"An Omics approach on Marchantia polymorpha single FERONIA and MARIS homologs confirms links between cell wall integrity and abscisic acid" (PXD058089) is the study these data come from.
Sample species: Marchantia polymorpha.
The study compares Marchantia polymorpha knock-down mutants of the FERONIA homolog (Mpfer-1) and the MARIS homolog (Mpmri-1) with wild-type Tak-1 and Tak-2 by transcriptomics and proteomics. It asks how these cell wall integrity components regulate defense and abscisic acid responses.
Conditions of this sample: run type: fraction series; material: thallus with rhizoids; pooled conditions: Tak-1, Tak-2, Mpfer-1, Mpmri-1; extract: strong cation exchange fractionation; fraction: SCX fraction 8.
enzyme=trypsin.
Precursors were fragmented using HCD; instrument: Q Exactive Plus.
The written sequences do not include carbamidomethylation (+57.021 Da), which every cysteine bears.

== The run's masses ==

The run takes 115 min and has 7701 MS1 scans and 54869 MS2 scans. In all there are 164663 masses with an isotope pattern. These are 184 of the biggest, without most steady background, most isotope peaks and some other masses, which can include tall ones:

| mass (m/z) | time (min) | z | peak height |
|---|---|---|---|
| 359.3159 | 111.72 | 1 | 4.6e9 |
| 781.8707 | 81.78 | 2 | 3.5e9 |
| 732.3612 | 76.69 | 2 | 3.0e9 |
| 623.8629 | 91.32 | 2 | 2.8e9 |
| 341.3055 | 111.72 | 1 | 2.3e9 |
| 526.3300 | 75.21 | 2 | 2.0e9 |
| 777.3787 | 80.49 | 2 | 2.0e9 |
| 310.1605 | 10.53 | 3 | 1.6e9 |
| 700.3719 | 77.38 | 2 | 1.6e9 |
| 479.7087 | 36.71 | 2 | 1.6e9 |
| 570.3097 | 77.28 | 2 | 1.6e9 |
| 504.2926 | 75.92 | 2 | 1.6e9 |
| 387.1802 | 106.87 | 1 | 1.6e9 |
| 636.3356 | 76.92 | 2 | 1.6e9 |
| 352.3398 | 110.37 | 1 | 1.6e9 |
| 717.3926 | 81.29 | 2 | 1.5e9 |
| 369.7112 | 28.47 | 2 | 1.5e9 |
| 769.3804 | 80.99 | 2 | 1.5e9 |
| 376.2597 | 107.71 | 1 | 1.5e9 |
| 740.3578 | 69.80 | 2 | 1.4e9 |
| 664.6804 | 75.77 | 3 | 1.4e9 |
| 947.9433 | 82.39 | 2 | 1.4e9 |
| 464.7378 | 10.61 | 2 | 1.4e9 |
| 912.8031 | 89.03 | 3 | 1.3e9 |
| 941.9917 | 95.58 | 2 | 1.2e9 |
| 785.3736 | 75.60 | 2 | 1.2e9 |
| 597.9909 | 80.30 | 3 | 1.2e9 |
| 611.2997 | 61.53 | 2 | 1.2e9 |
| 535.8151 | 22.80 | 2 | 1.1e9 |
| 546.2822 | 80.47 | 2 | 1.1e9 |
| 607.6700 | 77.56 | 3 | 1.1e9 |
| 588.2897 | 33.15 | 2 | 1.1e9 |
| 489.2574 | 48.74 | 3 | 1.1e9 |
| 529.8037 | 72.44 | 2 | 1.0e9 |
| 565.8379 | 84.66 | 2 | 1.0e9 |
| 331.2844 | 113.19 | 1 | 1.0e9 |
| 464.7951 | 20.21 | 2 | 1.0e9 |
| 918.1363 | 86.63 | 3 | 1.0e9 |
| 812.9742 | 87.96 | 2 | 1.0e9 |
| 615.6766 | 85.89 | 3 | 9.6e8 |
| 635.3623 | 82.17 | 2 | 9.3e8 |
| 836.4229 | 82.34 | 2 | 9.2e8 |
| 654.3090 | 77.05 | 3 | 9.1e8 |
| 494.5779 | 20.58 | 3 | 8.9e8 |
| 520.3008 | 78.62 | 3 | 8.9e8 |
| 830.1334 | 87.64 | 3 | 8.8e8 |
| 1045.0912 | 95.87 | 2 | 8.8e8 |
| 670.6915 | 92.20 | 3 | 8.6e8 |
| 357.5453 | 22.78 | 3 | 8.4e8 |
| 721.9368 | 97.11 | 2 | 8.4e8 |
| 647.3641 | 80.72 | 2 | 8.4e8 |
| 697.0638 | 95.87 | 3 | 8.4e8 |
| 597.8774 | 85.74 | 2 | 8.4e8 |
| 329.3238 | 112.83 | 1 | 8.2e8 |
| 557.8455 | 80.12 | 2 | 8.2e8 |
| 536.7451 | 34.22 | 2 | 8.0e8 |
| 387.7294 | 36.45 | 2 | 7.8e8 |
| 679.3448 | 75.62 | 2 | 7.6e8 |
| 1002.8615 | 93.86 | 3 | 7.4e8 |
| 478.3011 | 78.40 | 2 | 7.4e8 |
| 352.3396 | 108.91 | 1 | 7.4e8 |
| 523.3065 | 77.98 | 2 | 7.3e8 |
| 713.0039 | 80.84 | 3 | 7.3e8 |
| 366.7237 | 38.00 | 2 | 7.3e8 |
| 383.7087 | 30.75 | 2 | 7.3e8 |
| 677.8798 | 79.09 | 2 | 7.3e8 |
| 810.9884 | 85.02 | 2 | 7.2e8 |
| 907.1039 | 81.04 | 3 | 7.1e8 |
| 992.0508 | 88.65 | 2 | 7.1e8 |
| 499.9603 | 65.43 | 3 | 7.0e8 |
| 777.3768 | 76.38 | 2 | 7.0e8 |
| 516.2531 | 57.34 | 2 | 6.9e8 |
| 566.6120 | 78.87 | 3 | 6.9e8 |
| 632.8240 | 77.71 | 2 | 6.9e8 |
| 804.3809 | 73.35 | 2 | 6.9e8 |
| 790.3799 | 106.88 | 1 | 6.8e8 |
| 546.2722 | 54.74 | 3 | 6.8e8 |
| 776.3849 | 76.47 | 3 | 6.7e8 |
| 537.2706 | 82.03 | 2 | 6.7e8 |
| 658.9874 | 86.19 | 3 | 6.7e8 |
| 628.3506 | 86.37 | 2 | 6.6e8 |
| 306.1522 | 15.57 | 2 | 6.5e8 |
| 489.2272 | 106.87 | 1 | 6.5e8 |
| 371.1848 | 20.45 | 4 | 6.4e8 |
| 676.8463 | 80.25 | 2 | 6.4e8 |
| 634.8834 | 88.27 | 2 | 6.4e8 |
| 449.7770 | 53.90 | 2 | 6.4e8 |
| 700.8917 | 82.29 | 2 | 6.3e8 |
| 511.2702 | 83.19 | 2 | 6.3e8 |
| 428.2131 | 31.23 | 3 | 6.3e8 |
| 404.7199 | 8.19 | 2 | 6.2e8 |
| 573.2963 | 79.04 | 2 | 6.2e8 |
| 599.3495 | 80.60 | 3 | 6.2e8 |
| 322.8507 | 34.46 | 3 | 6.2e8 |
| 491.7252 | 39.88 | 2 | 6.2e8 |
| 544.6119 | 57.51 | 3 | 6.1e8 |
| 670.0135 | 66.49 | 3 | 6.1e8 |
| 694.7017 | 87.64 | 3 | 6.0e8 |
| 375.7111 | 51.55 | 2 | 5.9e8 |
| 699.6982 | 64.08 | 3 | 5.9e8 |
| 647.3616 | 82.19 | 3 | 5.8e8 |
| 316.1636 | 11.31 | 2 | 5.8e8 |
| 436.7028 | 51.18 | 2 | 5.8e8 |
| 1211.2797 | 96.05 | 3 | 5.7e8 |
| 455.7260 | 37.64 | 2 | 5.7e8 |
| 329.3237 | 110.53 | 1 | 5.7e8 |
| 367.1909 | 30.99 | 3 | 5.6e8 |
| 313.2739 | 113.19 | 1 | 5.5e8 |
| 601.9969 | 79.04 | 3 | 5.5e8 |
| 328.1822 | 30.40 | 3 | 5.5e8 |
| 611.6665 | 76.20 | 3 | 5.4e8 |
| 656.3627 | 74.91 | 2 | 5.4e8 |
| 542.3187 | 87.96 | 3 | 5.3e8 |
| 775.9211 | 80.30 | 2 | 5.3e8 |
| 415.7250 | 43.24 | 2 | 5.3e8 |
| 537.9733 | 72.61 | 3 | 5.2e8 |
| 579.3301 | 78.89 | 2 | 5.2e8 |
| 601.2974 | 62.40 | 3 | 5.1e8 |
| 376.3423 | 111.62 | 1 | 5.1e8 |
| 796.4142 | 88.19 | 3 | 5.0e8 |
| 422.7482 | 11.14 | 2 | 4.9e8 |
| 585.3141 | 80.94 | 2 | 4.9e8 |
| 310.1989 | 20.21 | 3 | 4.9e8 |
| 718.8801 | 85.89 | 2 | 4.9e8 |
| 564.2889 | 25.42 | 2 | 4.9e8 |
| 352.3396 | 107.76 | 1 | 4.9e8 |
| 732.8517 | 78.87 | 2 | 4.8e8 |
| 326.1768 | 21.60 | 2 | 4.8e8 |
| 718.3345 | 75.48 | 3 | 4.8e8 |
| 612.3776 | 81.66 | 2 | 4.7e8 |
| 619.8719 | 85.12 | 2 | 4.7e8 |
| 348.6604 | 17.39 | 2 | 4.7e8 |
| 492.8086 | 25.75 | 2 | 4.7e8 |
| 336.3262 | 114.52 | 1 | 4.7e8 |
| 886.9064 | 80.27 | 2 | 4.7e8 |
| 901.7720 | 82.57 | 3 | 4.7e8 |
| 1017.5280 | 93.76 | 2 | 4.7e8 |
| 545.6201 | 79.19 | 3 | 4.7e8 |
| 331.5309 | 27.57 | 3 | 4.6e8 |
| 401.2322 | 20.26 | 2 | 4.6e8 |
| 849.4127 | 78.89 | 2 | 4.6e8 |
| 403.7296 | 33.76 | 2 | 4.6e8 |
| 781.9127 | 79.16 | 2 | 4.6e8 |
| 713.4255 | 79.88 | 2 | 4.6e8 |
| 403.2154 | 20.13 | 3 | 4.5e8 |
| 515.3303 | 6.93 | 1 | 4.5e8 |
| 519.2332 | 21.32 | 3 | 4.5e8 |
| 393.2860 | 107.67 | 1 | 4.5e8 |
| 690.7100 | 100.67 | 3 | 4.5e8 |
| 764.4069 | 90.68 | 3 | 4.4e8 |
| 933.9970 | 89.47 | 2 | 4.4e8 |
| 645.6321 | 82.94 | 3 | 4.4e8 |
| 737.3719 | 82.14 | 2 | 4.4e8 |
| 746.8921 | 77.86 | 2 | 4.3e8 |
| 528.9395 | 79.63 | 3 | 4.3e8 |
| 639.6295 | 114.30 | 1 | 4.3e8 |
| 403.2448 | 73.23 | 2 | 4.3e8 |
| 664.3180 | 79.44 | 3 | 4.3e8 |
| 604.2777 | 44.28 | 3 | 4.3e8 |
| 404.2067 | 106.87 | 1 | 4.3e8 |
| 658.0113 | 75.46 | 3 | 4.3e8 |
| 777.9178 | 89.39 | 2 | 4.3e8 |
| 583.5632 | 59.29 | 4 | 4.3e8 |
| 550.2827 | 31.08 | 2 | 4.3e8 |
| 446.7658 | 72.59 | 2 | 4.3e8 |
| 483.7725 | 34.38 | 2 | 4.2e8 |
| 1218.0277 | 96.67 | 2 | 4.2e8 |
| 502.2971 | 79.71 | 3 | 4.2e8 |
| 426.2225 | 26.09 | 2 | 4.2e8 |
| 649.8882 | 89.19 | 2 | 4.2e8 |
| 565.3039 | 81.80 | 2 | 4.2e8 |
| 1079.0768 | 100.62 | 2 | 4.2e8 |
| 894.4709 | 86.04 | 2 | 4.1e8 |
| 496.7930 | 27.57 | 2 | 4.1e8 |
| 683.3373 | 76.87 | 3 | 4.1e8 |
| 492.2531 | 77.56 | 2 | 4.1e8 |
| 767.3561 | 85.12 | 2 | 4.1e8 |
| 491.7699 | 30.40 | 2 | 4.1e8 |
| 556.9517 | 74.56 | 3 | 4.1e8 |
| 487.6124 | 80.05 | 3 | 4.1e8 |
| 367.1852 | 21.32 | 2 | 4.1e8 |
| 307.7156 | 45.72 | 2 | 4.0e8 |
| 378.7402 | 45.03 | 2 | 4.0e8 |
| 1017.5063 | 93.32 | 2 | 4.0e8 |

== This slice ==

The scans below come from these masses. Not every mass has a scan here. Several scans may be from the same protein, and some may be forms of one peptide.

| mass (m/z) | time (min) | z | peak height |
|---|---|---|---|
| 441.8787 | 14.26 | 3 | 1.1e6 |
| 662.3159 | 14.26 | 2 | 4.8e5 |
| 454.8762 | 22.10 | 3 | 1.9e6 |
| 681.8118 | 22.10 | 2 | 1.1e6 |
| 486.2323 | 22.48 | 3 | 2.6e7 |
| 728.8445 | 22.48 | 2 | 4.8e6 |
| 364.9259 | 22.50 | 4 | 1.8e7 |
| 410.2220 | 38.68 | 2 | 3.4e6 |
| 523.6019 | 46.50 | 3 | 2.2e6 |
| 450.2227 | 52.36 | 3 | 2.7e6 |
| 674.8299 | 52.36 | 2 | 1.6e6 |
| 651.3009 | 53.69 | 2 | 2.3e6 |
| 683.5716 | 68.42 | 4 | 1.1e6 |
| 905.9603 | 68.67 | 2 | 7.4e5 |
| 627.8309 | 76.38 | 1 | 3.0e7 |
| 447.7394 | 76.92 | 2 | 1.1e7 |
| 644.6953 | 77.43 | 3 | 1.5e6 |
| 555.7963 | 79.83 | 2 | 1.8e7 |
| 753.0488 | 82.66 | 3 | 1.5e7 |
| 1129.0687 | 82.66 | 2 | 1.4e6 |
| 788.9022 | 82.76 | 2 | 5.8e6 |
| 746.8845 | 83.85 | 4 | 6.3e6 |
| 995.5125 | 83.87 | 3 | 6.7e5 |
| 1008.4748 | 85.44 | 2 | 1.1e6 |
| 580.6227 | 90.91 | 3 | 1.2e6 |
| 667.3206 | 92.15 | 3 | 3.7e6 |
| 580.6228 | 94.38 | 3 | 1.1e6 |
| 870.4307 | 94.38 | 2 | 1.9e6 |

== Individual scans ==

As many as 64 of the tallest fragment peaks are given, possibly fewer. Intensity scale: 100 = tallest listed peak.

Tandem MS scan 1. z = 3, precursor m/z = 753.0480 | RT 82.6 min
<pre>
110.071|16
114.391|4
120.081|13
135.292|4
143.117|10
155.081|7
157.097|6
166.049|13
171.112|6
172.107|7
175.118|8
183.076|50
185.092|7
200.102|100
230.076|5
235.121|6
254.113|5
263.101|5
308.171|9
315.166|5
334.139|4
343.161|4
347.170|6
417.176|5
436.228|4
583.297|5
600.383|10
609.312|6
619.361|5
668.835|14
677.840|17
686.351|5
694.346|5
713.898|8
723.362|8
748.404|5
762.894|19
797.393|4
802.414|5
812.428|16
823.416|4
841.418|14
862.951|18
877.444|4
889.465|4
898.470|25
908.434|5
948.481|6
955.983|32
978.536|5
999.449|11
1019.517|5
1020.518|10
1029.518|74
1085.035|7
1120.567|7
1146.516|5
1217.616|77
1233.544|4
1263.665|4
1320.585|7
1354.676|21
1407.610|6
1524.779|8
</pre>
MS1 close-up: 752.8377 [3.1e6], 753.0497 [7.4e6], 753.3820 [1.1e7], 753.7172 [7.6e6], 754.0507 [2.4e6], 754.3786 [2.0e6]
Proposed peptides: {"AQFDATVGIHPTAAEELVTMR": "99%"}
From: Glutathione reductase (AXG93_3818s1160, A0A176VGN7)
Labelled peaks:
200.102,b2
1217.616,y11
1029.518,y19++
183.076,b2-NH3
955.983,y18++
898.470,y17++
1354.676,y12
762.894,y14++
862.951,y16++
677.840,y12++
812.428,y15++
110.071,imm. H
668.835,y12-H2O++
120.081,imm. F
143.117,internal GI-CO
1020.518,y19-H2O++
308.171,internal GIH
1524.779,y14
175.118,y1
172.107,a2
1085.035,y20-NH3++
1120.567,y10
347.170,b3
171.112,internal GI
609.312,y11++
157.097,internal VG
948.481,y8
235.121,internal HP
263.101,internal FD
748.404,y6
619.361,y5
1019.517,y9
889.465,y17-H2O++
877.444,y7
334.139,internal FDA

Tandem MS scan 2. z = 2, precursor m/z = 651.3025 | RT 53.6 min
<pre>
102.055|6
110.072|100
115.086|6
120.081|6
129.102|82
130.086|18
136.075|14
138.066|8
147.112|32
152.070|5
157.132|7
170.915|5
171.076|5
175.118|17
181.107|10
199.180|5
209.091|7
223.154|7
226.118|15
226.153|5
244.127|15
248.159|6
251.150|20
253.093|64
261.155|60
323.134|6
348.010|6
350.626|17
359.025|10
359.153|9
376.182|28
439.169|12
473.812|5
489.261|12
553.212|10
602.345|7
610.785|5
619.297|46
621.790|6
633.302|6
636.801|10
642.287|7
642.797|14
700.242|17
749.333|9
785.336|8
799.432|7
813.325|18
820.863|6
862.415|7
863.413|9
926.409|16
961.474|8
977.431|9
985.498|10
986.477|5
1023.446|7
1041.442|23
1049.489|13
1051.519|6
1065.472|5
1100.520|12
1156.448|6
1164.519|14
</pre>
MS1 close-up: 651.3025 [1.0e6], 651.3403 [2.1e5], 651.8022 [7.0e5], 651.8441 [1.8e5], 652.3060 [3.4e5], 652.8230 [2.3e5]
Proposed peptides: {"HDWNM[+15.9949]LIDNK": "99%"}
From: Glutathione reductase (AXG93_3818s1160, A0A176VGN7)
Labelled peaks:
110.072,imm. H
129.102,y1-H2O
253.093,b2
261.155,y2
619.297,precursor-CH4SO++
147.112,y1
376.182,y3
1041.442,b8
130.086,y1-NH3
813.325,b6
700.242,b5
350.626,b5++
926.409,b7
244.127,y2-NH3
642.797,precursor-NH3++
1164.519,y9
1049.489,y8
1100.520,y9-CH4SO
489.261,y4
439.169,b3
553.212,b4
985.498,y8-CH4SO
749.333,b6-CH4SO
359.153,y3-NH3
863.413,y7
977.431,b8-CH4SO
785.336,a6
862.415,b7-CH4SO
602.345,y5
642.287,precursor-H2O++
1023.446,b8-H2O

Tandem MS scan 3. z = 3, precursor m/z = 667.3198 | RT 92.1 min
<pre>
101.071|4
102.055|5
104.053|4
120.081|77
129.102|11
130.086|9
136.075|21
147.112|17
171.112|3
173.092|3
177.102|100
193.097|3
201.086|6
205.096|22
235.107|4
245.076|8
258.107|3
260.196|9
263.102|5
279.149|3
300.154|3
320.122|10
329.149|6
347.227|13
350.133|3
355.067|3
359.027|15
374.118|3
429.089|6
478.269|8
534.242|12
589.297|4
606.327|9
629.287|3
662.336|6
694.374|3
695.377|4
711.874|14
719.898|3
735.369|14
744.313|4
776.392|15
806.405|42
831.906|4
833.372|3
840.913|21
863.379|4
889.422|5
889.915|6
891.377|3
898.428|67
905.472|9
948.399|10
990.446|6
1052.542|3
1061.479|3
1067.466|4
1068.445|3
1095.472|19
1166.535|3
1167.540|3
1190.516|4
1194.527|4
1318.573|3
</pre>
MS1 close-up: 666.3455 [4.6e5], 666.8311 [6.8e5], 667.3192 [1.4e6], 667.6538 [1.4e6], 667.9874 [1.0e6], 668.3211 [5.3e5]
Proposed peptides: {"GFDEEVRDFVAEQMSLK": "99%"}
From: Glutathione reductase (AXG93_3818s1160, A0A176VGN7)
Labelled peaks:
177.102,a2
120.081,imm. F
898.428,y15++
806.405,y7
205.096,b2
840.913,y14++
1095.472,b9
147.112,y1
776.392,y13++
735.369,y6
711.874,y12++
347.227,y3
129.102,y1-H2O
948.399,b8
320.122,b3
130.086,y1-NH3
606.327,y5
260.196,y2
905.472,y8
245.076,internal DE
478.269,y4
201.086,internal AE
889.915,y15-NH3++
662.336,y11++
102.055,imm. E
263.102,internal FD
889.422,y15-H2O++
831.906,y14-H2O++
235.107,internal FD-CO
101.071,imm. Q
589.297,y5-NH3
1194.527,b10
104.053,imm. M
171.112,internal VA
258.107,internal EQ
833.372,b7
1052.542,y9
300.154,internal VAE
374.118,internal DEE
173.092,internal AE-CO

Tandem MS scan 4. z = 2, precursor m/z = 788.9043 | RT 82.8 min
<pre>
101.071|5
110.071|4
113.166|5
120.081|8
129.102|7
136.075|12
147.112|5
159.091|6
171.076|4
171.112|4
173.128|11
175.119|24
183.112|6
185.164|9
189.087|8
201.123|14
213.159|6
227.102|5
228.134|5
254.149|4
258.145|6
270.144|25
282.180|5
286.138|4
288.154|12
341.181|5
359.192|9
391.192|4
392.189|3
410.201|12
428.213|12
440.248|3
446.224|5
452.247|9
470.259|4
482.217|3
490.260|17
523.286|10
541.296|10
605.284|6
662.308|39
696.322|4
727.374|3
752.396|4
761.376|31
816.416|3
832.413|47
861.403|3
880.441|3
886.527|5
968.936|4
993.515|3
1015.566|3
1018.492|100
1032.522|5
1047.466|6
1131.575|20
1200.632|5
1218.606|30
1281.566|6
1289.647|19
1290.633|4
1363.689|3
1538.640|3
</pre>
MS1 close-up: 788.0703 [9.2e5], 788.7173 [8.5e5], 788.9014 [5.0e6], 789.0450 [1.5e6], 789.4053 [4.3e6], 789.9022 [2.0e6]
Proposed peptides: {"TSVASIWAVGDVTDR": "99%"}
From: Glutathione reductase (AXG93_3818s1160, A0A176VGN7)
Labelled peaks:
1018.492,y9
832.413,y8
662.308,y6
761.376,y7
1218.606,y11
270.144,b3-H2O
175.119,y1
1131.575,y10
1289.647,y12
490.260,y4
201.123,internal SI
428.213,b5-H2O
288.154,b3
173.128,internal SI-CO
541.296,b6-H2O
359.192,b4
189.087,b2
183.112,internal SI-H2O
605.284,y5
258.145,internal SVA
159.091,imm. W
446.224,b5
341.181,b4-H2O
228.134,internal AVG
171.112,internal VA
171.076,b2-H2O
391.192,y3
727.374,b7-H2O
816.416,b8

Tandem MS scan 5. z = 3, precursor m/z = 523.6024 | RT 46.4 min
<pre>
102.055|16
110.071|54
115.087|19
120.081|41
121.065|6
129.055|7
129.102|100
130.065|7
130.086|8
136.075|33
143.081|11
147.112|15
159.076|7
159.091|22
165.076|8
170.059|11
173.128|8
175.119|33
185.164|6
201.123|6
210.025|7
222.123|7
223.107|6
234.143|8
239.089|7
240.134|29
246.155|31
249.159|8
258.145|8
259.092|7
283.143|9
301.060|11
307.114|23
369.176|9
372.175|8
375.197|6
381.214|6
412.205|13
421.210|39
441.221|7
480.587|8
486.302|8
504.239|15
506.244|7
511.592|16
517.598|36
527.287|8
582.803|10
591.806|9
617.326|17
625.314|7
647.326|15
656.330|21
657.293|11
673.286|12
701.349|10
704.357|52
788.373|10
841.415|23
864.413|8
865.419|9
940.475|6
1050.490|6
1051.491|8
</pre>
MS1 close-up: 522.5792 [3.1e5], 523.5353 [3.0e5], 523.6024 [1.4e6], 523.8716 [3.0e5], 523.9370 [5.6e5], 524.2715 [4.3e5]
Proposed peptides: {"EKEELVHSLEEAR": "99%"}
From: C2 NT-type domain-containing protein (Mp_4g12160, A0AAF6B926)
Labelled peaks:
110.071,imm. H
704.357,y6
421.210,y7++
517.598,precursor-H2O+++
175.119,y1
246.155,y2
240.134,b2-H2O
841.415,y7
656.330,y11++
617.326,y5
102.055,a1
504.239,y4
647.326,y11-H2O++
412.205,y7-H2O++
582.803,y10-H2O++
369.176,b3-H2O
591.806,y10++
527.287,y9++
480.587,y12+++
372.175,internal EEL
258.145,b2
173.128,internal SL-CO
259.092,internal EE
201.123,internal SL
121.065,b2-NH3++
940.475,y8
375.197,y3

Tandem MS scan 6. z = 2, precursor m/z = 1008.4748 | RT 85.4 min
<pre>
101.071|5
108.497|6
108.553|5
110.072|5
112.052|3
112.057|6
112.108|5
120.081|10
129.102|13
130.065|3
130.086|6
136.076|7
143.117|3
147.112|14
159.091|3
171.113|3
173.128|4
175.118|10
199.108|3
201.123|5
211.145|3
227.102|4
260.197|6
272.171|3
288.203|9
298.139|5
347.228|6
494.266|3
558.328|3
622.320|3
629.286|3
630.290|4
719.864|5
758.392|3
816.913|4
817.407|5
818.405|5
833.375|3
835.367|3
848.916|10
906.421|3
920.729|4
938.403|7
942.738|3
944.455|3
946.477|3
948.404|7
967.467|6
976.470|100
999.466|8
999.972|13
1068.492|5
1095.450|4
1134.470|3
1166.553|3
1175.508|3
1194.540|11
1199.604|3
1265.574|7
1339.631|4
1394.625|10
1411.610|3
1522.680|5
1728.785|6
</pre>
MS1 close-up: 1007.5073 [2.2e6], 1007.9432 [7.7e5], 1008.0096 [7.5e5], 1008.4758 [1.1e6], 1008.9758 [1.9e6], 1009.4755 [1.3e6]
Compared with scan 3, the neutral mass is about 16.00 Da heavier. The peaks in common include that scan's b7, b8, b10, y1, y2 and y3. Moved by the same mass, divided by the ion's charge: scan 3's y4 to 494.266, y5 to 622.320, y12++ to 719.864, y14++ to 848.916, y15++ to 906.421.
Proposed peptides: {"GFDEEVRDFVAEQM[+15.9949]SLK": "99%"}
From: Glutathione reductase (AXG93_3818s1160, A0A176VGN7)
Labelled peaks:
976.470,precursor-CH4SO++
147.112,y1
129.102,y1-H2O
999.972,precursor-NH3++
1194.540,b10
848.916,y14++
1394.625,b12
120.081,imm. F
999.466,precursor-H2O++
1265.574,b11
948.404,b8
260.197,y2
347.228,y3
130.086,y1-NH3
1522.680,b13
719.864,y12++
101.071,imm. Q
816.913,y14-CH4SO++
1166.553,y10-NH3
906.421,y15++
622.320,y5
835.367,b14++
494.266,y4
833.375,b7

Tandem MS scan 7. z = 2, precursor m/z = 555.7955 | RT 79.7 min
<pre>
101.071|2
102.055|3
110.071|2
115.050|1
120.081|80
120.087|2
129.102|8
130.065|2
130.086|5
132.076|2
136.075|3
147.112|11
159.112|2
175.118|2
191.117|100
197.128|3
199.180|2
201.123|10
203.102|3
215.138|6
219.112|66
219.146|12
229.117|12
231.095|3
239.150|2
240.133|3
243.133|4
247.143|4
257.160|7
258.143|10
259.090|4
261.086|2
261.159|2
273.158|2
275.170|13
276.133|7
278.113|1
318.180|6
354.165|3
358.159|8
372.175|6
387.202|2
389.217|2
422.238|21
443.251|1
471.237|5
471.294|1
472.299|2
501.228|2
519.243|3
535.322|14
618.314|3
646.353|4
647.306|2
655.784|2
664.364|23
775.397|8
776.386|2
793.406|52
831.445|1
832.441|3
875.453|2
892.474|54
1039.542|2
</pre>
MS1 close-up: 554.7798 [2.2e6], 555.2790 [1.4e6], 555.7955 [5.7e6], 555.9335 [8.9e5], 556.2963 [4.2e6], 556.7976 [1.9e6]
Proposed peptides: {"AFVEELFQK": "99%"}
From: Helicase ATP-binding domain-containing protein (AXG93_4316s1000, A0A176VRR5)
Labelled peaks:
191.117,a2
120.081,imm. F
219.112,b2
892.474,y7
793.406,y6
664.364,y5
422.238,y3
535.322,y4
275.170,y2
229.117,internal VE
147.112,y1
201.123,internal VE-CO
258.143,y2-NH3
358.159,internal VEE
775.397,y6-H2O
129.102,y1-H2O
257.160,y2-H2O
276.133,internal FQ
215.138,internal EL-CO
318.180,b3
372.175,internal EEL
130.086,y1-NH3
259.090,internal EE
247.143,internal FV
243.133,internal EL
646.353,y5-H2O
354.165,internal EEL-H2O
102.055,imm. E
519.243,internal EELF
231.095,internal EE-CO
776.386,y6-NH3
389.217,internal LFQ
1039.542,y8
875.453,y7-NH3
101.071,imm. Q
261.159,internal LF

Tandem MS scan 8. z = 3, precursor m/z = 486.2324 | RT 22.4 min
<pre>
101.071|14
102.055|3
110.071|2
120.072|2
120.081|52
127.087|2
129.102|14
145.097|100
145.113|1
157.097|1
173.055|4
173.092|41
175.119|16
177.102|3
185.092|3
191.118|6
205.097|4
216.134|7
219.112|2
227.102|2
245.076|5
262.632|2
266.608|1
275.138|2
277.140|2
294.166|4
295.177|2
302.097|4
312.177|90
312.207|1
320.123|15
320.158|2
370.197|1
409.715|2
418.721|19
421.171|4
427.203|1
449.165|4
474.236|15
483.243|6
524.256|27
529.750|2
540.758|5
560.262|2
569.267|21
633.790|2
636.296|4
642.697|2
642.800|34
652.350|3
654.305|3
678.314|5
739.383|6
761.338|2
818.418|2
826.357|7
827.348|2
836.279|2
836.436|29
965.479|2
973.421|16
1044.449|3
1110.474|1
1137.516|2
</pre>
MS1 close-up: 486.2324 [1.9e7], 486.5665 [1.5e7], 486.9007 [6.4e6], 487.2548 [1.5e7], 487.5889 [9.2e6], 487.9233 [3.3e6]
Proposed peptides: {"TAFGDEPSKPDHR": "99%"}
From: Glutathione reductase (AXG93_3818s1160, A0A176VGN7)
Labelled peaks:
145.097,a2
312.177,y2
120.081,imm. F
173.092,b2
642.800,y11++
836.436,y7
524.256,y4
569.267,y10++
418.721,y7++
175.119,y1
320.123,internal FGD
474.236,y8-H2O++
216.134,internal SK
739.383,y6
191.118,internal AF-CO
483.243,y8++
540.758,y9++
678.314,y12++
245.076,internal DE
302.097,internal GDE
205.097,internal FG
173.055,internal GD
449.165,internal FGDE
294.166,y2-H2O
102.055,imm. E
185.092,internal PS
652.350,y5
177.102,internal FG-CO
262.632,y4++
633.790,y11-H2O++
560.262,y10-H2O++
110.071,imm. H
320.158,b3
219.112,internal AF
1137.516,y10
227.102,internal EP
818.418,y7-H2O
965.479,y8
409.715,y7-H2O++
157.097,internal PS-CO
427.203,y3
370.197,y6++

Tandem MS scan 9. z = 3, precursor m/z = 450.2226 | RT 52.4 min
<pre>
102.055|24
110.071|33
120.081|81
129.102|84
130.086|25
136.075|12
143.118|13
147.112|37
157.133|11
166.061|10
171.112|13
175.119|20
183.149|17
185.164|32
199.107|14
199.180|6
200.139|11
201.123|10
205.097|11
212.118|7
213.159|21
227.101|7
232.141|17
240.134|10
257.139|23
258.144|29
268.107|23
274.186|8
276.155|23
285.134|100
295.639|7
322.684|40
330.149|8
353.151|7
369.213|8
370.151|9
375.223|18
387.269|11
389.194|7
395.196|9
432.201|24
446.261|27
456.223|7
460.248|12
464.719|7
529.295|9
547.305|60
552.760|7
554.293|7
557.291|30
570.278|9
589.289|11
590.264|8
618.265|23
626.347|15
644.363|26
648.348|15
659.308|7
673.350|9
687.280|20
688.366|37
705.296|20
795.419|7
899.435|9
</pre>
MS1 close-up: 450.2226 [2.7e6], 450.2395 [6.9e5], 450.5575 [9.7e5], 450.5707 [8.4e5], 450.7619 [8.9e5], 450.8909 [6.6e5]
Proposed peptides: {"FHFGESPTAVEK": "99%"}
From: Glutathione reductase (AXG93_3818s1160, A0A176VGN7)
Labelled peaks:
285.134,b2
129.102,y1-H2O
120.081,imm. F
547.305,y5
322.684,y6++
147.112,y1
110.071,imm. H
258.144,y2-H2O
446.261,y4
644.363,y6
130.086,y1-NH3
432.201,b3
102.055,imm. E
276.155,y2
618.265,b5
257.139,a2
705.296,b6
687.280,b6-H2O
375.223,y3
626.347,y6-H2O
199.107,internal PT
143.118,internal AV-CO
171.112,internal AV
205.097,internal FG
529.295,y5-H2O
899.435,y9-H2O
369.213,internal PTAV
353.151,b6++

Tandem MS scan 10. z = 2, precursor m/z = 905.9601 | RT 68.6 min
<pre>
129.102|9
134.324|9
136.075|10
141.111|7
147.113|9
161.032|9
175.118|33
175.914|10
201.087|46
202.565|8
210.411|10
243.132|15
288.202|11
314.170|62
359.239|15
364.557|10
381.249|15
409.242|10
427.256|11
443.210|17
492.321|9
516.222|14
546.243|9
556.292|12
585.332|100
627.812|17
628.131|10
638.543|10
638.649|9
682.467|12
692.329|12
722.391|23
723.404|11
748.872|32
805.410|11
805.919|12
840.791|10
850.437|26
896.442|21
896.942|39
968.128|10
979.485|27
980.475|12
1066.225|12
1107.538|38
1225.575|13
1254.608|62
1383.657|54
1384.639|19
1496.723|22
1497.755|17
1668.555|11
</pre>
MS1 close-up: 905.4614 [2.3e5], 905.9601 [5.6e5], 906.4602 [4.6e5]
Proposed peptides: {"EAIIEFQEQHPEAIR with an M+1 precursor": "99%"}
From: Helicase ATP-binding domain-containing protein (AXG93_4316s1000, A0A176VRR5)
Labelled peaks:
585.332,y5
314.170,b3
1254.608,y10
1383.657,y11
201.087,b2
896.942,precursor-NH3++
1107.538,y9
175.118,y1
748.872,y12++
979.485,y8
850.437,y7
722.391,y6
1496.723,y12
896.442,precursor-H2O++
627.812,y10++
243.132,internal IE
359.239,y3
1225.575,b10
692.329,y11++
556.292,b5
427.256,b4
805.410,y13++
288.202,y2
409.242,b4-H2O

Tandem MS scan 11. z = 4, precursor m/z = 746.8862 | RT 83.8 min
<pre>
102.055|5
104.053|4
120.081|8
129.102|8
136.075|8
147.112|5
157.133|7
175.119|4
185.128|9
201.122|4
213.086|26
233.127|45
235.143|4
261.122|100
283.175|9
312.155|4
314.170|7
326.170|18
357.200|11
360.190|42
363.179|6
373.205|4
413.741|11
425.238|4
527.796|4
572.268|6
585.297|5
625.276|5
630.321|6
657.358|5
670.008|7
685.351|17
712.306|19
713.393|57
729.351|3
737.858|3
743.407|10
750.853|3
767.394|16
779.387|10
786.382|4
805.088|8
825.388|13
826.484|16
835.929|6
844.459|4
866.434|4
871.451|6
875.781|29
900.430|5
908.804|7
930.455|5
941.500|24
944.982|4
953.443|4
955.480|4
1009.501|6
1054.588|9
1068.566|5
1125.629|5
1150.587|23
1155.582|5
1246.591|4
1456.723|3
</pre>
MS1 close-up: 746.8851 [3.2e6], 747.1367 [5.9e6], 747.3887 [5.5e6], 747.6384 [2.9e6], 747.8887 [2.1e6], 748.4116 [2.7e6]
Proposed peptides: {"PYVPDIPGKEFAITSDEALDLPSRPEK": "99%"}
From: Glutathione reductase (AXG93_3818s1160, A0A176VGN7)
Labelled peaks:
261.122,b2
713.393,y6
233.127,a2
360.190,b3
875.781,y24+++
213.086,internal PD
941.500,y8
1150.587,y21++
326.170,internal PDI
685.351,b6
767.394,y21+++
357.200,y6++
413.741,y7++
779.387,y14++
283.175,internal PGK
1054.588,y9
185.128,internal AI
129.102,y1-H2O
136.075,imm. Y
120.081,imm. F
805.088,y22+++
157.133,internal AI-CO
908.804,y25+++
314.170,internal EAL
572.268,b5
630.321,y17+++
835.929,y15++
871.451,y16++
1009.501,y18++
147.112,y1
1125.629,y10
102.055,imm. E
657.358,a6
930.455,b17++
944.982,y17++
527.796,y9++
373.205,y3
425.238,internal VPDI
312.155,internal VPD
1456.723,y13

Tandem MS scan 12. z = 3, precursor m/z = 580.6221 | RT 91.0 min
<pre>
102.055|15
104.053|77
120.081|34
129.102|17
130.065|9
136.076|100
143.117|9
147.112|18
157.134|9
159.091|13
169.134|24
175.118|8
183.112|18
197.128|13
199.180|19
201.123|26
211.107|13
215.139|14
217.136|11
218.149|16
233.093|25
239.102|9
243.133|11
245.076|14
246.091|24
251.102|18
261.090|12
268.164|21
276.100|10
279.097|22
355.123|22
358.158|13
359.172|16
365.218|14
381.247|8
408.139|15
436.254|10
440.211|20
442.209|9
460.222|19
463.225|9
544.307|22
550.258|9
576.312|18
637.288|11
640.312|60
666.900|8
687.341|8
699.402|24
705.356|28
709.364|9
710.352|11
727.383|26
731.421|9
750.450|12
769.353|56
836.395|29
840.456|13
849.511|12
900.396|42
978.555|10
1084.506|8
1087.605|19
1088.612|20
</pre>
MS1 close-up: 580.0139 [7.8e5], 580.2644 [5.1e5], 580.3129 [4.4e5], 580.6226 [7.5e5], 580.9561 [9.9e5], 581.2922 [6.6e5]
Proposed peptides: {"MNLTPVALMEGM[+15.9949]AFAK": "99%"}
From: Glutathione reductase (AXG93_3818s1160, A0A176VGN7)
Labelled peaks:
104.053,imm. M
640.312,y6
769.353,y7
900.396,y8
120.081,imm. F
836.395,y8-CH4SO
705.356,y7-CH4SO
727.383,b7
201.123,y2-NH3
233.093,internal ME-CO
169.134,internal PV-CO
246.091,b2
268.164,internal PVA
460.222,b4
576.312,y6-CH4SO
147.112,y1
183.112,y3++
129.102,y1-H2O
359.172,b3
218.149,y2
102.055,imm. E
365.218,y3
215.139,internal LT
197.128,internal PV
840.456,b8
261.090,internal ME
710.352,b7-NH3
436.254,y4
276.100,internal GM[+15.9949]A
709.364,b7-H2O
442.209,b4-H2O
381.247,internal PVAL
1084.506,y10

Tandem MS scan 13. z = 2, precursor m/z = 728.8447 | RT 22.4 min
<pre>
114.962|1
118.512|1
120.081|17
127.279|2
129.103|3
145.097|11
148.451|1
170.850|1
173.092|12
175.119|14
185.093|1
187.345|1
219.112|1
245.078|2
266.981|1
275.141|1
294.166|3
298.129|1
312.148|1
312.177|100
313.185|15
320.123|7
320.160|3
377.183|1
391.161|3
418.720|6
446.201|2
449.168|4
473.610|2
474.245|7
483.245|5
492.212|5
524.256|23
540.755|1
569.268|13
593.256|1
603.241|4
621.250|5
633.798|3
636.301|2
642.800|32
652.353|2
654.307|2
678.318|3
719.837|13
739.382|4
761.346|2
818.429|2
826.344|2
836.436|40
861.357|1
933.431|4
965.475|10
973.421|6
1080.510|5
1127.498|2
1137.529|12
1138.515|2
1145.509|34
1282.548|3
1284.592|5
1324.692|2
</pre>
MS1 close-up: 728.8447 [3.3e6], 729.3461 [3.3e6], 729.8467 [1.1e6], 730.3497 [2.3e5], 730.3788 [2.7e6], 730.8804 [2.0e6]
The same neutral mass as scan 8, in a different charge state and at about the same time. Shared peaks include that scan's y7++, y8, y8++, y9++, y10, y10++, y11++ and y12++.
Proposed peptides: {"TAFGDEPSKPDHR": "99%"}
From: Glutathione reductase (AXG93_3818s1160, A0A176VGN7)
Labelled peaks:
312.177,y2
836.436,y7
1145.509,b11
642.800,y11++
524.256,y4
120.081,imm. F
313.185,internal PSK
175.119,y1
569.268,y10++
719.837,precursor-H2O++
1137.529,y10
173.092,b2
145.097,a2
965.475,y8
320.123,internal FGD
418.720,y7++
1080.510,y9
492.212,b5
483.245,y8++
621.250,b6
1284.592,y11
603.241,b6-H2O
739.382,y6
449.168,internal FGDE
933.431,b9
678.318,y12++
320.160,b3
294.166,y2-H2O
633.798,y11-H2O++
391.161,internal AFGD
1127.498,b11-H2O
818.429,y7-H2O
652.353,y5
245.078,internal DE
185.093,internal PS
377.183,b4
219.112,internal AF
593.256,a6
540.755,y9++

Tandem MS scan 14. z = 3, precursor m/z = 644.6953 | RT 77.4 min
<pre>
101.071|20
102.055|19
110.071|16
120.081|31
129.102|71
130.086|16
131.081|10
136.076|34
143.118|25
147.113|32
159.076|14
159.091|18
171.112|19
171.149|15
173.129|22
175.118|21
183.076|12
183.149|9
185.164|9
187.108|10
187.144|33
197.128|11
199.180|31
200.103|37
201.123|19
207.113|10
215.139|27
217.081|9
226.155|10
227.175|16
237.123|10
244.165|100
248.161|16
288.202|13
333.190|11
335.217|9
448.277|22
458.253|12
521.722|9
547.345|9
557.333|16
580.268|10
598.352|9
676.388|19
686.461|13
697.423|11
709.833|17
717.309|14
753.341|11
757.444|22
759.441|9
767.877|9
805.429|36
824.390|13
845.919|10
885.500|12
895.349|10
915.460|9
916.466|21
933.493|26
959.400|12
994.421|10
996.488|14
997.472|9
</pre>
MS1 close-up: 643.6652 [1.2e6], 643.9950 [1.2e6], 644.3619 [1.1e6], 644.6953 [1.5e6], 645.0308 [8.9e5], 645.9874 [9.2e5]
Proposed peptides: {"LLKDQVSTLQEEVSLTK with an M+1 precursor": "99%"}
From: C2 NT-type domain-containing protein (Mp_4g12160, A0AAF6B926)
Labelled peaks:
129.102,y1-H2O
805.429,y7
147.113,y1
199.180,a2
933.493,y8
448.277,y4
916.466,y8-NH3
101.071,imm. Q
102.055,imm. E
676.388,y6
130.086,y1-NH3
248.161,y2
227.175,b2
885.500,b8
697.423,b6
598.352,b5
547.345,y5

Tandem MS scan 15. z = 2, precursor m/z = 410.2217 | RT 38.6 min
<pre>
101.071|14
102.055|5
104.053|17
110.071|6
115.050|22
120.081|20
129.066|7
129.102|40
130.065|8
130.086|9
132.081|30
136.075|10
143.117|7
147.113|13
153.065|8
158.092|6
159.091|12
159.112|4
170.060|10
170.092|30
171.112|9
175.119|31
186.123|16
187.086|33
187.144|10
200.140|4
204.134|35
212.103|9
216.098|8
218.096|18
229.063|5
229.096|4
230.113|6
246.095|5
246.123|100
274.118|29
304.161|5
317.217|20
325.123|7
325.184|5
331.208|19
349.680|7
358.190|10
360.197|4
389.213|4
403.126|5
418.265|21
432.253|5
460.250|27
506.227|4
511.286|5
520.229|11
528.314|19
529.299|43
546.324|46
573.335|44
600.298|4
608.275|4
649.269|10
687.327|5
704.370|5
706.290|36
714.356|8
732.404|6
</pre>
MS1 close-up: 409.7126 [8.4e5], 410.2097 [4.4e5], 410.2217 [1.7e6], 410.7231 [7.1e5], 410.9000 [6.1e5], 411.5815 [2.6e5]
Proposed peptides: {"SWQTLGK": "99%"}
From: Helicase ATP-binding domain-containing protein (AXG93_4316s1000, A0A176VRR5)
Labelled peaks:
246.123,a2
546.324,y5
529.299,y5-NH3
129.102,y1-H2O
204.134,y2
274.118,b2
418.265,y4
317.217,y3
528.314,y5-H2O
186.123,y2-H2O
101.071,imm. Q
147.113,y1
159.091,imm. W
358.190,y6-NH3++
130.086,y1-NH3
732.404,y6

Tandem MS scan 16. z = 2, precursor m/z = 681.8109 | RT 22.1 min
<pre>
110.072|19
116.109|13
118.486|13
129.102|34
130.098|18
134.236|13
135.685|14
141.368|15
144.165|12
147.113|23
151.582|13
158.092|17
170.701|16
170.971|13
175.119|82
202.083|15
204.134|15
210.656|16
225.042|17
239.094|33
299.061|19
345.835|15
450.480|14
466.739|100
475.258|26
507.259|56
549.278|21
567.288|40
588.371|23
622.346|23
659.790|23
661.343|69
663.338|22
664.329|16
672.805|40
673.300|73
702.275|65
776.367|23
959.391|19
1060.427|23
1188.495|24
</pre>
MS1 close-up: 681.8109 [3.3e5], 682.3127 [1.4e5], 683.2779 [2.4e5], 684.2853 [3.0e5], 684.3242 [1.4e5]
Proposed peptides: {"SNNDRDWATQR": "99%"}
From: C2 NT-type domain-containing protein (Mp_4g12160, A0AAF6B926)
Labelled peaks:
466.739,y7++
175.119,y1
673.300,precursor-NH3++
661.343,y5
702.275,b6
672.805,precursor-H2O++
475.258,y4
1188.495,b10
1060.427,b9
776.367,y6
959.391,b8
158.092,y1-NH3
202.083,b2

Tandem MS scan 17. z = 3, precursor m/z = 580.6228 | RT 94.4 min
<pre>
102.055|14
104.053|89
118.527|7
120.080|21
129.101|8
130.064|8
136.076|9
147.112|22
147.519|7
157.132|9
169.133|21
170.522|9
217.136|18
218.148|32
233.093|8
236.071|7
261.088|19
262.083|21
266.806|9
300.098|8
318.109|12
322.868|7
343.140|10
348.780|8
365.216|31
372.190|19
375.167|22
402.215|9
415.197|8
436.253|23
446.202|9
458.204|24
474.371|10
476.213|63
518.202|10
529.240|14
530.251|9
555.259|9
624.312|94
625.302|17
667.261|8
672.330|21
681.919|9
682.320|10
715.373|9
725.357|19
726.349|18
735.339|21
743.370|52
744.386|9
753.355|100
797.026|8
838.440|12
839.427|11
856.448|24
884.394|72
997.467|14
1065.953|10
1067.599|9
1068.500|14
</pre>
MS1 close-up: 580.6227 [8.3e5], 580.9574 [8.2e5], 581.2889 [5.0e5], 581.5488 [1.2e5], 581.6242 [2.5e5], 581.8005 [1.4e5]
The same precursor as scan 12, but 3 min later. A modification may sit on another residue here, which would move the fragments between the two sites. Recurring here: scan 12's y1, y2, y3 and y4.
Proposed peptides: {"M[+15.9949]NLTPVALMEGMAFAK": "99%"}
From: Glutathione reductase (AXG93_3818s1160, A0A176VGN7)
Labelled peaks:
753.355,y7
624.312,y6
104.053,imm. M
884.394,y8
476.213,b4
743.370,b7
218.148,y2
365.216,y3
856.448,b8
458.204,b4-H2O
436.253,y4
375.167,b3
147.112,y1
120.080,imm. F
262.083,b2
672.330,b6
735.339,y7-H2O
725.357,b7-H2O
261.088,internal ME
726.349,b7-NH3
102.055,imm. E
838.440,b8-H2O
318.109,internal MEG
839.427,b8-NH3
555.259,b5-H2O
715.373,a7
300.098,internal MEG-H2O
129.101,y1-H2O
233.093,internal ME-CO

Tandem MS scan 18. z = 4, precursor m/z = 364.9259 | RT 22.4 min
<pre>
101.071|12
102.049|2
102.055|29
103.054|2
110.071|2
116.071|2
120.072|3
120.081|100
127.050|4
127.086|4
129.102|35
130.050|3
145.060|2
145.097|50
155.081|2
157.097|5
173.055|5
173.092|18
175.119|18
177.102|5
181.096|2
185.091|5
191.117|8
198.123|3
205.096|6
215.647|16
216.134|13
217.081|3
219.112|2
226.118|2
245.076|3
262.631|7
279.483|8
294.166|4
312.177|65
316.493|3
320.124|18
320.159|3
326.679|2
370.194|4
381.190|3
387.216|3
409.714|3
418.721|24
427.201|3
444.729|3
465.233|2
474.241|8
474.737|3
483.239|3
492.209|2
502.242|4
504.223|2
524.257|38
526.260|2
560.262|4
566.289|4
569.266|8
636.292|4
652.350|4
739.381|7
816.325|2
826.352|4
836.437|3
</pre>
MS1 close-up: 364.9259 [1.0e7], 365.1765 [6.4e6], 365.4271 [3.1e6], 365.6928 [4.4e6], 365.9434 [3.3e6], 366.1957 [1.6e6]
The same neutral mass as scan 13, in a different charge state and at about the same time. Shared peaks include scan 13's y2, y4, y5, y6, y7, y7++, y8++ and y10++.
Proposed peptides: {"TAFGDEPSKPDHR": "99%"}
From: Glutathione reductase (AXG93_3818s1160, A0A176VGN7)
Labelled peaks:
120.081,imm. F
312.177,y2
145.097,a2
524.257,y4
102.055,imm. E
418.721,y7++
320.124,internal FGD
173.092,b2
175.119,y1
216.134,internal SK
474.241,y8-H2O++
279.483,y7+++
191.117,internal AF-CO
569.266,y10++
262.631,y4++
739.381,y6
205.096,internal FG
185.091,internal PS
177.102,internal FG-CO
157.097,internal PS-CO
173.055,internal GD
370.194,y6++
652.350,y5
294.166,y2-H2O
560.262,y10-H2O++
836.437,y7
483.239,y8++
427.201,y3
217.081,internal DE-CO
198.123,internal SK-H2O
320.159,b3
409.714,y7-H2O++
245.076,internal DE
326.679,y5++
110.071,imm. H
492.209,b5
155.081,b2-H2O
145.060,internal GD-CO
219.112,internal AF

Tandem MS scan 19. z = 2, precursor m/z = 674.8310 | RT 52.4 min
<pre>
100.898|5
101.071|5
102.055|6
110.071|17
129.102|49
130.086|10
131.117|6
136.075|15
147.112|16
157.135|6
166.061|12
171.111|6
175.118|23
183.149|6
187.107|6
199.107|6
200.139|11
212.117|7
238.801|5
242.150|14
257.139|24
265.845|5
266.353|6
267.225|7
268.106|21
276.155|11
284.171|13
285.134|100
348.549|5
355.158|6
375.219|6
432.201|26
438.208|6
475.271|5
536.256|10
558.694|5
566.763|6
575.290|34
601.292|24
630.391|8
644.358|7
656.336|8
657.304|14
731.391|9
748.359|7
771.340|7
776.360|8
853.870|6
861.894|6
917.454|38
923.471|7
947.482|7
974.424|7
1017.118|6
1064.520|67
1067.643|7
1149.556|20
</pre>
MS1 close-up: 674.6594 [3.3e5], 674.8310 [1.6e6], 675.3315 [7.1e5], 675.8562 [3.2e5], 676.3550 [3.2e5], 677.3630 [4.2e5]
The same neutral mass as scan 9, in a different charge state and at about the same time. Shared peaks include scan 9's b2, b3, y1, y2, y3 and y6.
Proposed peptides: {"FHFGESPTAVEK": "99%"}
From: Glutathione reductase (AXG93_3818s1160, A0A176VGN7)
Labelled peaks:
285.134,b2
1064.520,y10
129.102,y1-H2O
917.454,y9
432.201,b3
601.292,y11++
257.139,a2
110.071,imm. H
147.112,y1
276.155,y2
130.086,y1-NH3
731.391,y7
974.424,b9
644.358,y6
102.055,imm. E
199.107,internal PT
375.219,y3
171.111,internal AV

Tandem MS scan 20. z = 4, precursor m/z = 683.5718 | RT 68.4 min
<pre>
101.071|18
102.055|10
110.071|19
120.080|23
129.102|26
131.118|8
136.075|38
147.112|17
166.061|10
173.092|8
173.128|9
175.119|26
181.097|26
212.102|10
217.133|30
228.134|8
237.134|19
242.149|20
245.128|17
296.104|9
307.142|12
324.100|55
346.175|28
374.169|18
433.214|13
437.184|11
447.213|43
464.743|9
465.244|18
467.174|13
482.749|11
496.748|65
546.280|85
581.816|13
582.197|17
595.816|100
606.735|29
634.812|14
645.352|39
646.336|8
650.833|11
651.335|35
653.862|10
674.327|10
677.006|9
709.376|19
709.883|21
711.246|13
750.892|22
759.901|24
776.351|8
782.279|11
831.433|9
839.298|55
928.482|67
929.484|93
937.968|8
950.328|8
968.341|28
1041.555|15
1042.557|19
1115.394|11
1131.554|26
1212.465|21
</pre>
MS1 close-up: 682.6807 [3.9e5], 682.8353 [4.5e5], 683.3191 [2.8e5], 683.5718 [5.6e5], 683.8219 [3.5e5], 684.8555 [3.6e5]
Proposed peptides: {"RGIDEQGHVVVVQTPFEGAEDCCK with an M+1 precursor": "99%"}
From: Helicase ATP-binding domain-containing protein (AXG93_4316s1000, A0A176VRR5)
Labelled peaks:
595.816,b11++
546.280,b10++
496.748,b9++
839.298,y7
447.213,b8++
645.352,b12++
217.133,internal PF-CO
606.735,y10++
346.175,internal TPF
968.341,y8
129.102,y1-H2O
759.901,b14++
120.080,imm. F
750.892,b14-H2O++
709.883,b13++ isotope
1212.465,y10
237.134,internal HV
110.071,imm. H
709.376,b13++
374.169,internal PFE
101.071,imm. Q
245.128,internal PF
582.197,y4
147.112,y1
711.246,y5
467.174,y3
307.142,y2
782.279,y6
102.055,imm. E
228.134,internal VQ
937.968,b17-NH3++
950.328,y8-H2O

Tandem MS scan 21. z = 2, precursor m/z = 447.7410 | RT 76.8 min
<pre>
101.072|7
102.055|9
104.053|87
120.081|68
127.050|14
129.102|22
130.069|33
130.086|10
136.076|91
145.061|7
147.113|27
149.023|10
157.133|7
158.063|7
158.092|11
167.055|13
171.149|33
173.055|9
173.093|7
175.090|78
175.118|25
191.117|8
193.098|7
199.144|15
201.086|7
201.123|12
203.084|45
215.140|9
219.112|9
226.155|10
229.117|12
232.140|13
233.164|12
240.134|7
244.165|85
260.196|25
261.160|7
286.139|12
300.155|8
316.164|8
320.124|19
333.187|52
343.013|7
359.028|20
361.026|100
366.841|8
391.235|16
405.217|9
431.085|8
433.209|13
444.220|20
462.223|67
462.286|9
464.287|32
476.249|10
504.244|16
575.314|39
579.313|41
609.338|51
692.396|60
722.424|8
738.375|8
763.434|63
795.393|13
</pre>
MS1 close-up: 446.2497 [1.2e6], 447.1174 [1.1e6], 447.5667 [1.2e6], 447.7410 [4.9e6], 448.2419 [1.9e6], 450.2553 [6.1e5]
Proposed peptides: {"MAIDGFLK": "95%"}
From: Helicase ATP-binding domain-containing protein (AXG93_4316s1000, A0A176VRR5)
Labelled peaks:
104.053,imm. M
175.090,a2
120.081,imm. F
763.434,y7
692.396,y6
203.084,b2
579.313,y5
464.287,y4
147.113,y1
260.196,y2
129.102,y1-H2O
320.124,internal DGF
433.209,internal IDGF
286.139,internal IDG
130.086,y1-NH3
300.155,internal AID

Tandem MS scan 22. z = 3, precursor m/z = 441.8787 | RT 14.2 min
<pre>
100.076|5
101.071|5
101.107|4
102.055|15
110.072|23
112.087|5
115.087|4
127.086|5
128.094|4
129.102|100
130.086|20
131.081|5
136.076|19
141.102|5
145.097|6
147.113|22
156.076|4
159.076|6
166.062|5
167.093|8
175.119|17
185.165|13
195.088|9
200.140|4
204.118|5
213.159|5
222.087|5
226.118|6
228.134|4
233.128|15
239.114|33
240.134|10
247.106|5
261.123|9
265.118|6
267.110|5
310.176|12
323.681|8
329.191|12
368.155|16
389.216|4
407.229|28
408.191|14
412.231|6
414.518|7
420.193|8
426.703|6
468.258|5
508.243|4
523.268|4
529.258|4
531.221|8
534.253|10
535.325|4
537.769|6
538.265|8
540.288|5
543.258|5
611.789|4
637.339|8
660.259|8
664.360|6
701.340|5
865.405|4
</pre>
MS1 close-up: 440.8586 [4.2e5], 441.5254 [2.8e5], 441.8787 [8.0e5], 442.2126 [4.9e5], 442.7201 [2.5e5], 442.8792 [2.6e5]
Proposed peptides: {"THEYEEKPYK": "99%"}
From: C2 NT-type domain-containing protein (Mp_4g12160, A0AAF6B926)
Labelled peaks:
129.102,y1-H2O
239.114,b2
407.229,y3
110.072,imm. H
147.113,y1
130.086,y1-NH3
136.076,imm. Y
368.155,b3
102.055,imm. E
310.176,y2
534.253,y8-H2O++
660.259,b5
323.681,y5-H2O++
531.221,b4
664.360,y5
543.258,y8++
204.118,y3++
389.216,y3-H2O
101.107,imm. K
611.789,y9++
535.325,y4

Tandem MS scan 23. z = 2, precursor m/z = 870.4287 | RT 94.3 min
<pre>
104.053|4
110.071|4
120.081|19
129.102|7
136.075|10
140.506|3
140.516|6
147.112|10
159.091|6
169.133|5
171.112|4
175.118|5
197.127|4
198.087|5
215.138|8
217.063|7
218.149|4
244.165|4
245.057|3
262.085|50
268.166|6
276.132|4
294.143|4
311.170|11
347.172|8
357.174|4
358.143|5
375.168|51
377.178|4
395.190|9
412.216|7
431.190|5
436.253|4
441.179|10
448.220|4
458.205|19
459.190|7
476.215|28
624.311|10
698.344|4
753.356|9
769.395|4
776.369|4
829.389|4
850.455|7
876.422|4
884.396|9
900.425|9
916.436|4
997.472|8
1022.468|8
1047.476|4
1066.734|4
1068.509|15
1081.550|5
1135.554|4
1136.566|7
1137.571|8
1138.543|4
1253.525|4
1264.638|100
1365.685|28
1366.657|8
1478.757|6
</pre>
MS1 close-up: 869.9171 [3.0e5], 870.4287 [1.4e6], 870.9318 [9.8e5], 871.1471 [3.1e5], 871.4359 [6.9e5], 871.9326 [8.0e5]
Same neutral mass as scan 12, at another charge, but 3 min later. A modification may sit on another residue here, which would move the fragments between the two sites. Shared peaks include that scan's y1, y2 and y4.
Proposed peptides: {"M[+15.9949]NLTPVALMEGMAFAK": "99%"}
From: Glutathione reductase (AXG93_3818s1160, A0A176VGN7)
Labelled peaks:
1264.638,y12
375.168,b3
262.085,b2
476.215,b4
1365.685,y13
120.081,imm. F
458.205,b4-H2O
1068.509,y10
311.170,b3-CH4SO
624.311,y6
147.112,y1
884.396,y8
753.356,y7
997.472,y9
215.138,internal LT
347.172,a3
129.102,y1-H2O
459.190,b4-NH3
412.216,b4-CH4SO
268.166,internal PVA
1478.757,y14
431.190,internal LMEG
198.087,b2-CH4SO
169.133,internal PV-CO
358.143,b3-NH3
448.220,a4
171.112,internal VA
197.127,internal PV
436.253,y4
218.149,y2
104.053,imm. M
245.057,b2-NH3

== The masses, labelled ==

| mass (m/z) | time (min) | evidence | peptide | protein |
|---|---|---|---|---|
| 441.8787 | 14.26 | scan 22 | THEYEEKPYK | C2 NT-type domain-containing protein (A0AAF6B926) |
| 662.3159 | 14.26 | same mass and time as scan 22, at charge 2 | THEYEEKPYK | C2 NT-type domain-containing protein (A0AAF6B926) |
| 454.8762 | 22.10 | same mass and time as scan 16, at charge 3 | SNNDRDWATQR | C2 NT-type domain-containing protein (A0AAF6B926) |
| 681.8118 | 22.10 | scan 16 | SNNDRDWATQR | C2 NT-type domain-containing protein (A0AAF6B926) |
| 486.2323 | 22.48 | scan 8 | TAFGDEPSKPDHR | Glutathione reductase (A0A176VGN7) |
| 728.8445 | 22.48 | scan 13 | TAFGDEPSKPDHR | Glutathione reductase (A0A176VGN7) |
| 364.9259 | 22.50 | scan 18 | TAFGDEPSKPDHR | Glutathione reductase (A0A176VGN7) |
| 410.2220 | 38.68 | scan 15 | SWQTLGK | Helicase ATP-binding domain-containing protein (A0A176VRR5) |
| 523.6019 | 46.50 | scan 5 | EKEELVHSLEEAR | C2 NT-type domain-containing protein (A0AAF6B926) |
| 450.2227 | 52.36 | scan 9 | FHFGESPTAVEK | Glutathione reductase (A0A176VGN7) |
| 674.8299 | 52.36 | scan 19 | FHFGESPTAVEK | Glutathione reductase (A0A176VGN7) |
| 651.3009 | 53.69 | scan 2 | HDWNM[+15.9949]LIDNK | Glutathione reductase (A0A176VGN7) |
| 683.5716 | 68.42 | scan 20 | RGIDEQGHVVVVQTPFEGAEDCCK with an M+1 precursor | Helicase ATP-binding domain-containing protein (A0A176VRR5) |
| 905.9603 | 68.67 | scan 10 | EAIIEFQEQHPEAIR with an M+1 precursor | Helicase ATP-binding domain-containing protein (A0A176VRR5) |
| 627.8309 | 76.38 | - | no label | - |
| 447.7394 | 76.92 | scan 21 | MAIDGFLK | Helicase ATP-binding domain-containing protein (A0A176VRR5) |
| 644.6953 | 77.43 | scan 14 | LLKDQVSTLQEEVSLTK with an M+1 precursor | C2 NT-type domain-containing protein (A0AAF6B926) |
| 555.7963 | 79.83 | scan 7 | AFVEELFQK | Helicase ATP-binding domain-containing protein (A0A176VRR5) |
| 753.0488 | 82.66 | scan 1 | AQFDATVGIHPTAAEELVTMR | Glutathione reductase (A0A176VGN7) |
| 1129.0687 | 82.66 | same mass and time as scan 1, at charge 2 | AQFDATVGIHPTAAEELVTMR | Glutathione reductase (A0A176VGN7) |
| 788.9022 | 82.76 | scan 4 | TSVASIWAVGDVTDR | Glutathione reductase (A0A176VGN7) |
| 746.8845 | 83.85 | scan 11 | PYVPDIPGKEFAITSDEALDLPSRPEK | Glutathione reductase (A0A176VGN7) |
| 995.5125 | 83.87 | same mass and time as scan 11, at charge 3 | PYVPDIPGKEFAITSDEALDLPSRPEK | Glutathione reductase (A0A176VGN7) |
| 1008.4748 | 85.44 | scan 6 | GFDEEVRDFVAEQM[+15.9949]SLK | Glutathione reductase (A0A176VGN7) |
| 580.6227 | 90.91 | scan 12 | MNLTPVALMEGM[+15.9949]AFAK | Glutathione reductase (A0A176VGN7) |
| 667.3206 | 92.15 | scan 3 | GFDEEVRDFVAEQMSLK | Glutathione reductase (A0A176VGN7) |
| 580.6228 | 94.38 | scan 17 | M[+15.9949]NLTPVALMEGMAFAK | Glutathione reductase (A0A176VGN7) |
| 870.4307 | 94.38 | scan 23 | M[+15.9949]NLTPVALMEGMAFAK | Glutathione reductase (A0A176VGN7) |

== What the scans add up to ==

- Scans 1, 2, 3, 4, 6, 8, 9, 11, 12, 13, 17, 18, 19 and 23: 8 peptides of Glutathione reductase (AXG93_3818s1160, A0A176VGN7). These scans cover residues 171-180, 235-261, 297-313, 317-328, 384-427 and 518-538 of its 612 residues.
- Scans 5, 14, 16 and 22: 4 peptides of C2 NT-type domain-containing protein (Mp_4g12160, A0AAF6B926). These scans cover residues 79-88, 300-310, 750-762 and 875-891 of its 1175 residues.
- Scans 7, 10, 15, 20 and 21: 5 peptides of Helicase ATP-binding domain-containing protein (AXG93_4316s1000, A0A176VRR5). These scans cover residues 424-431, 752-766, 790-798, 852-875 and 1131-1137 of its 1433 residues.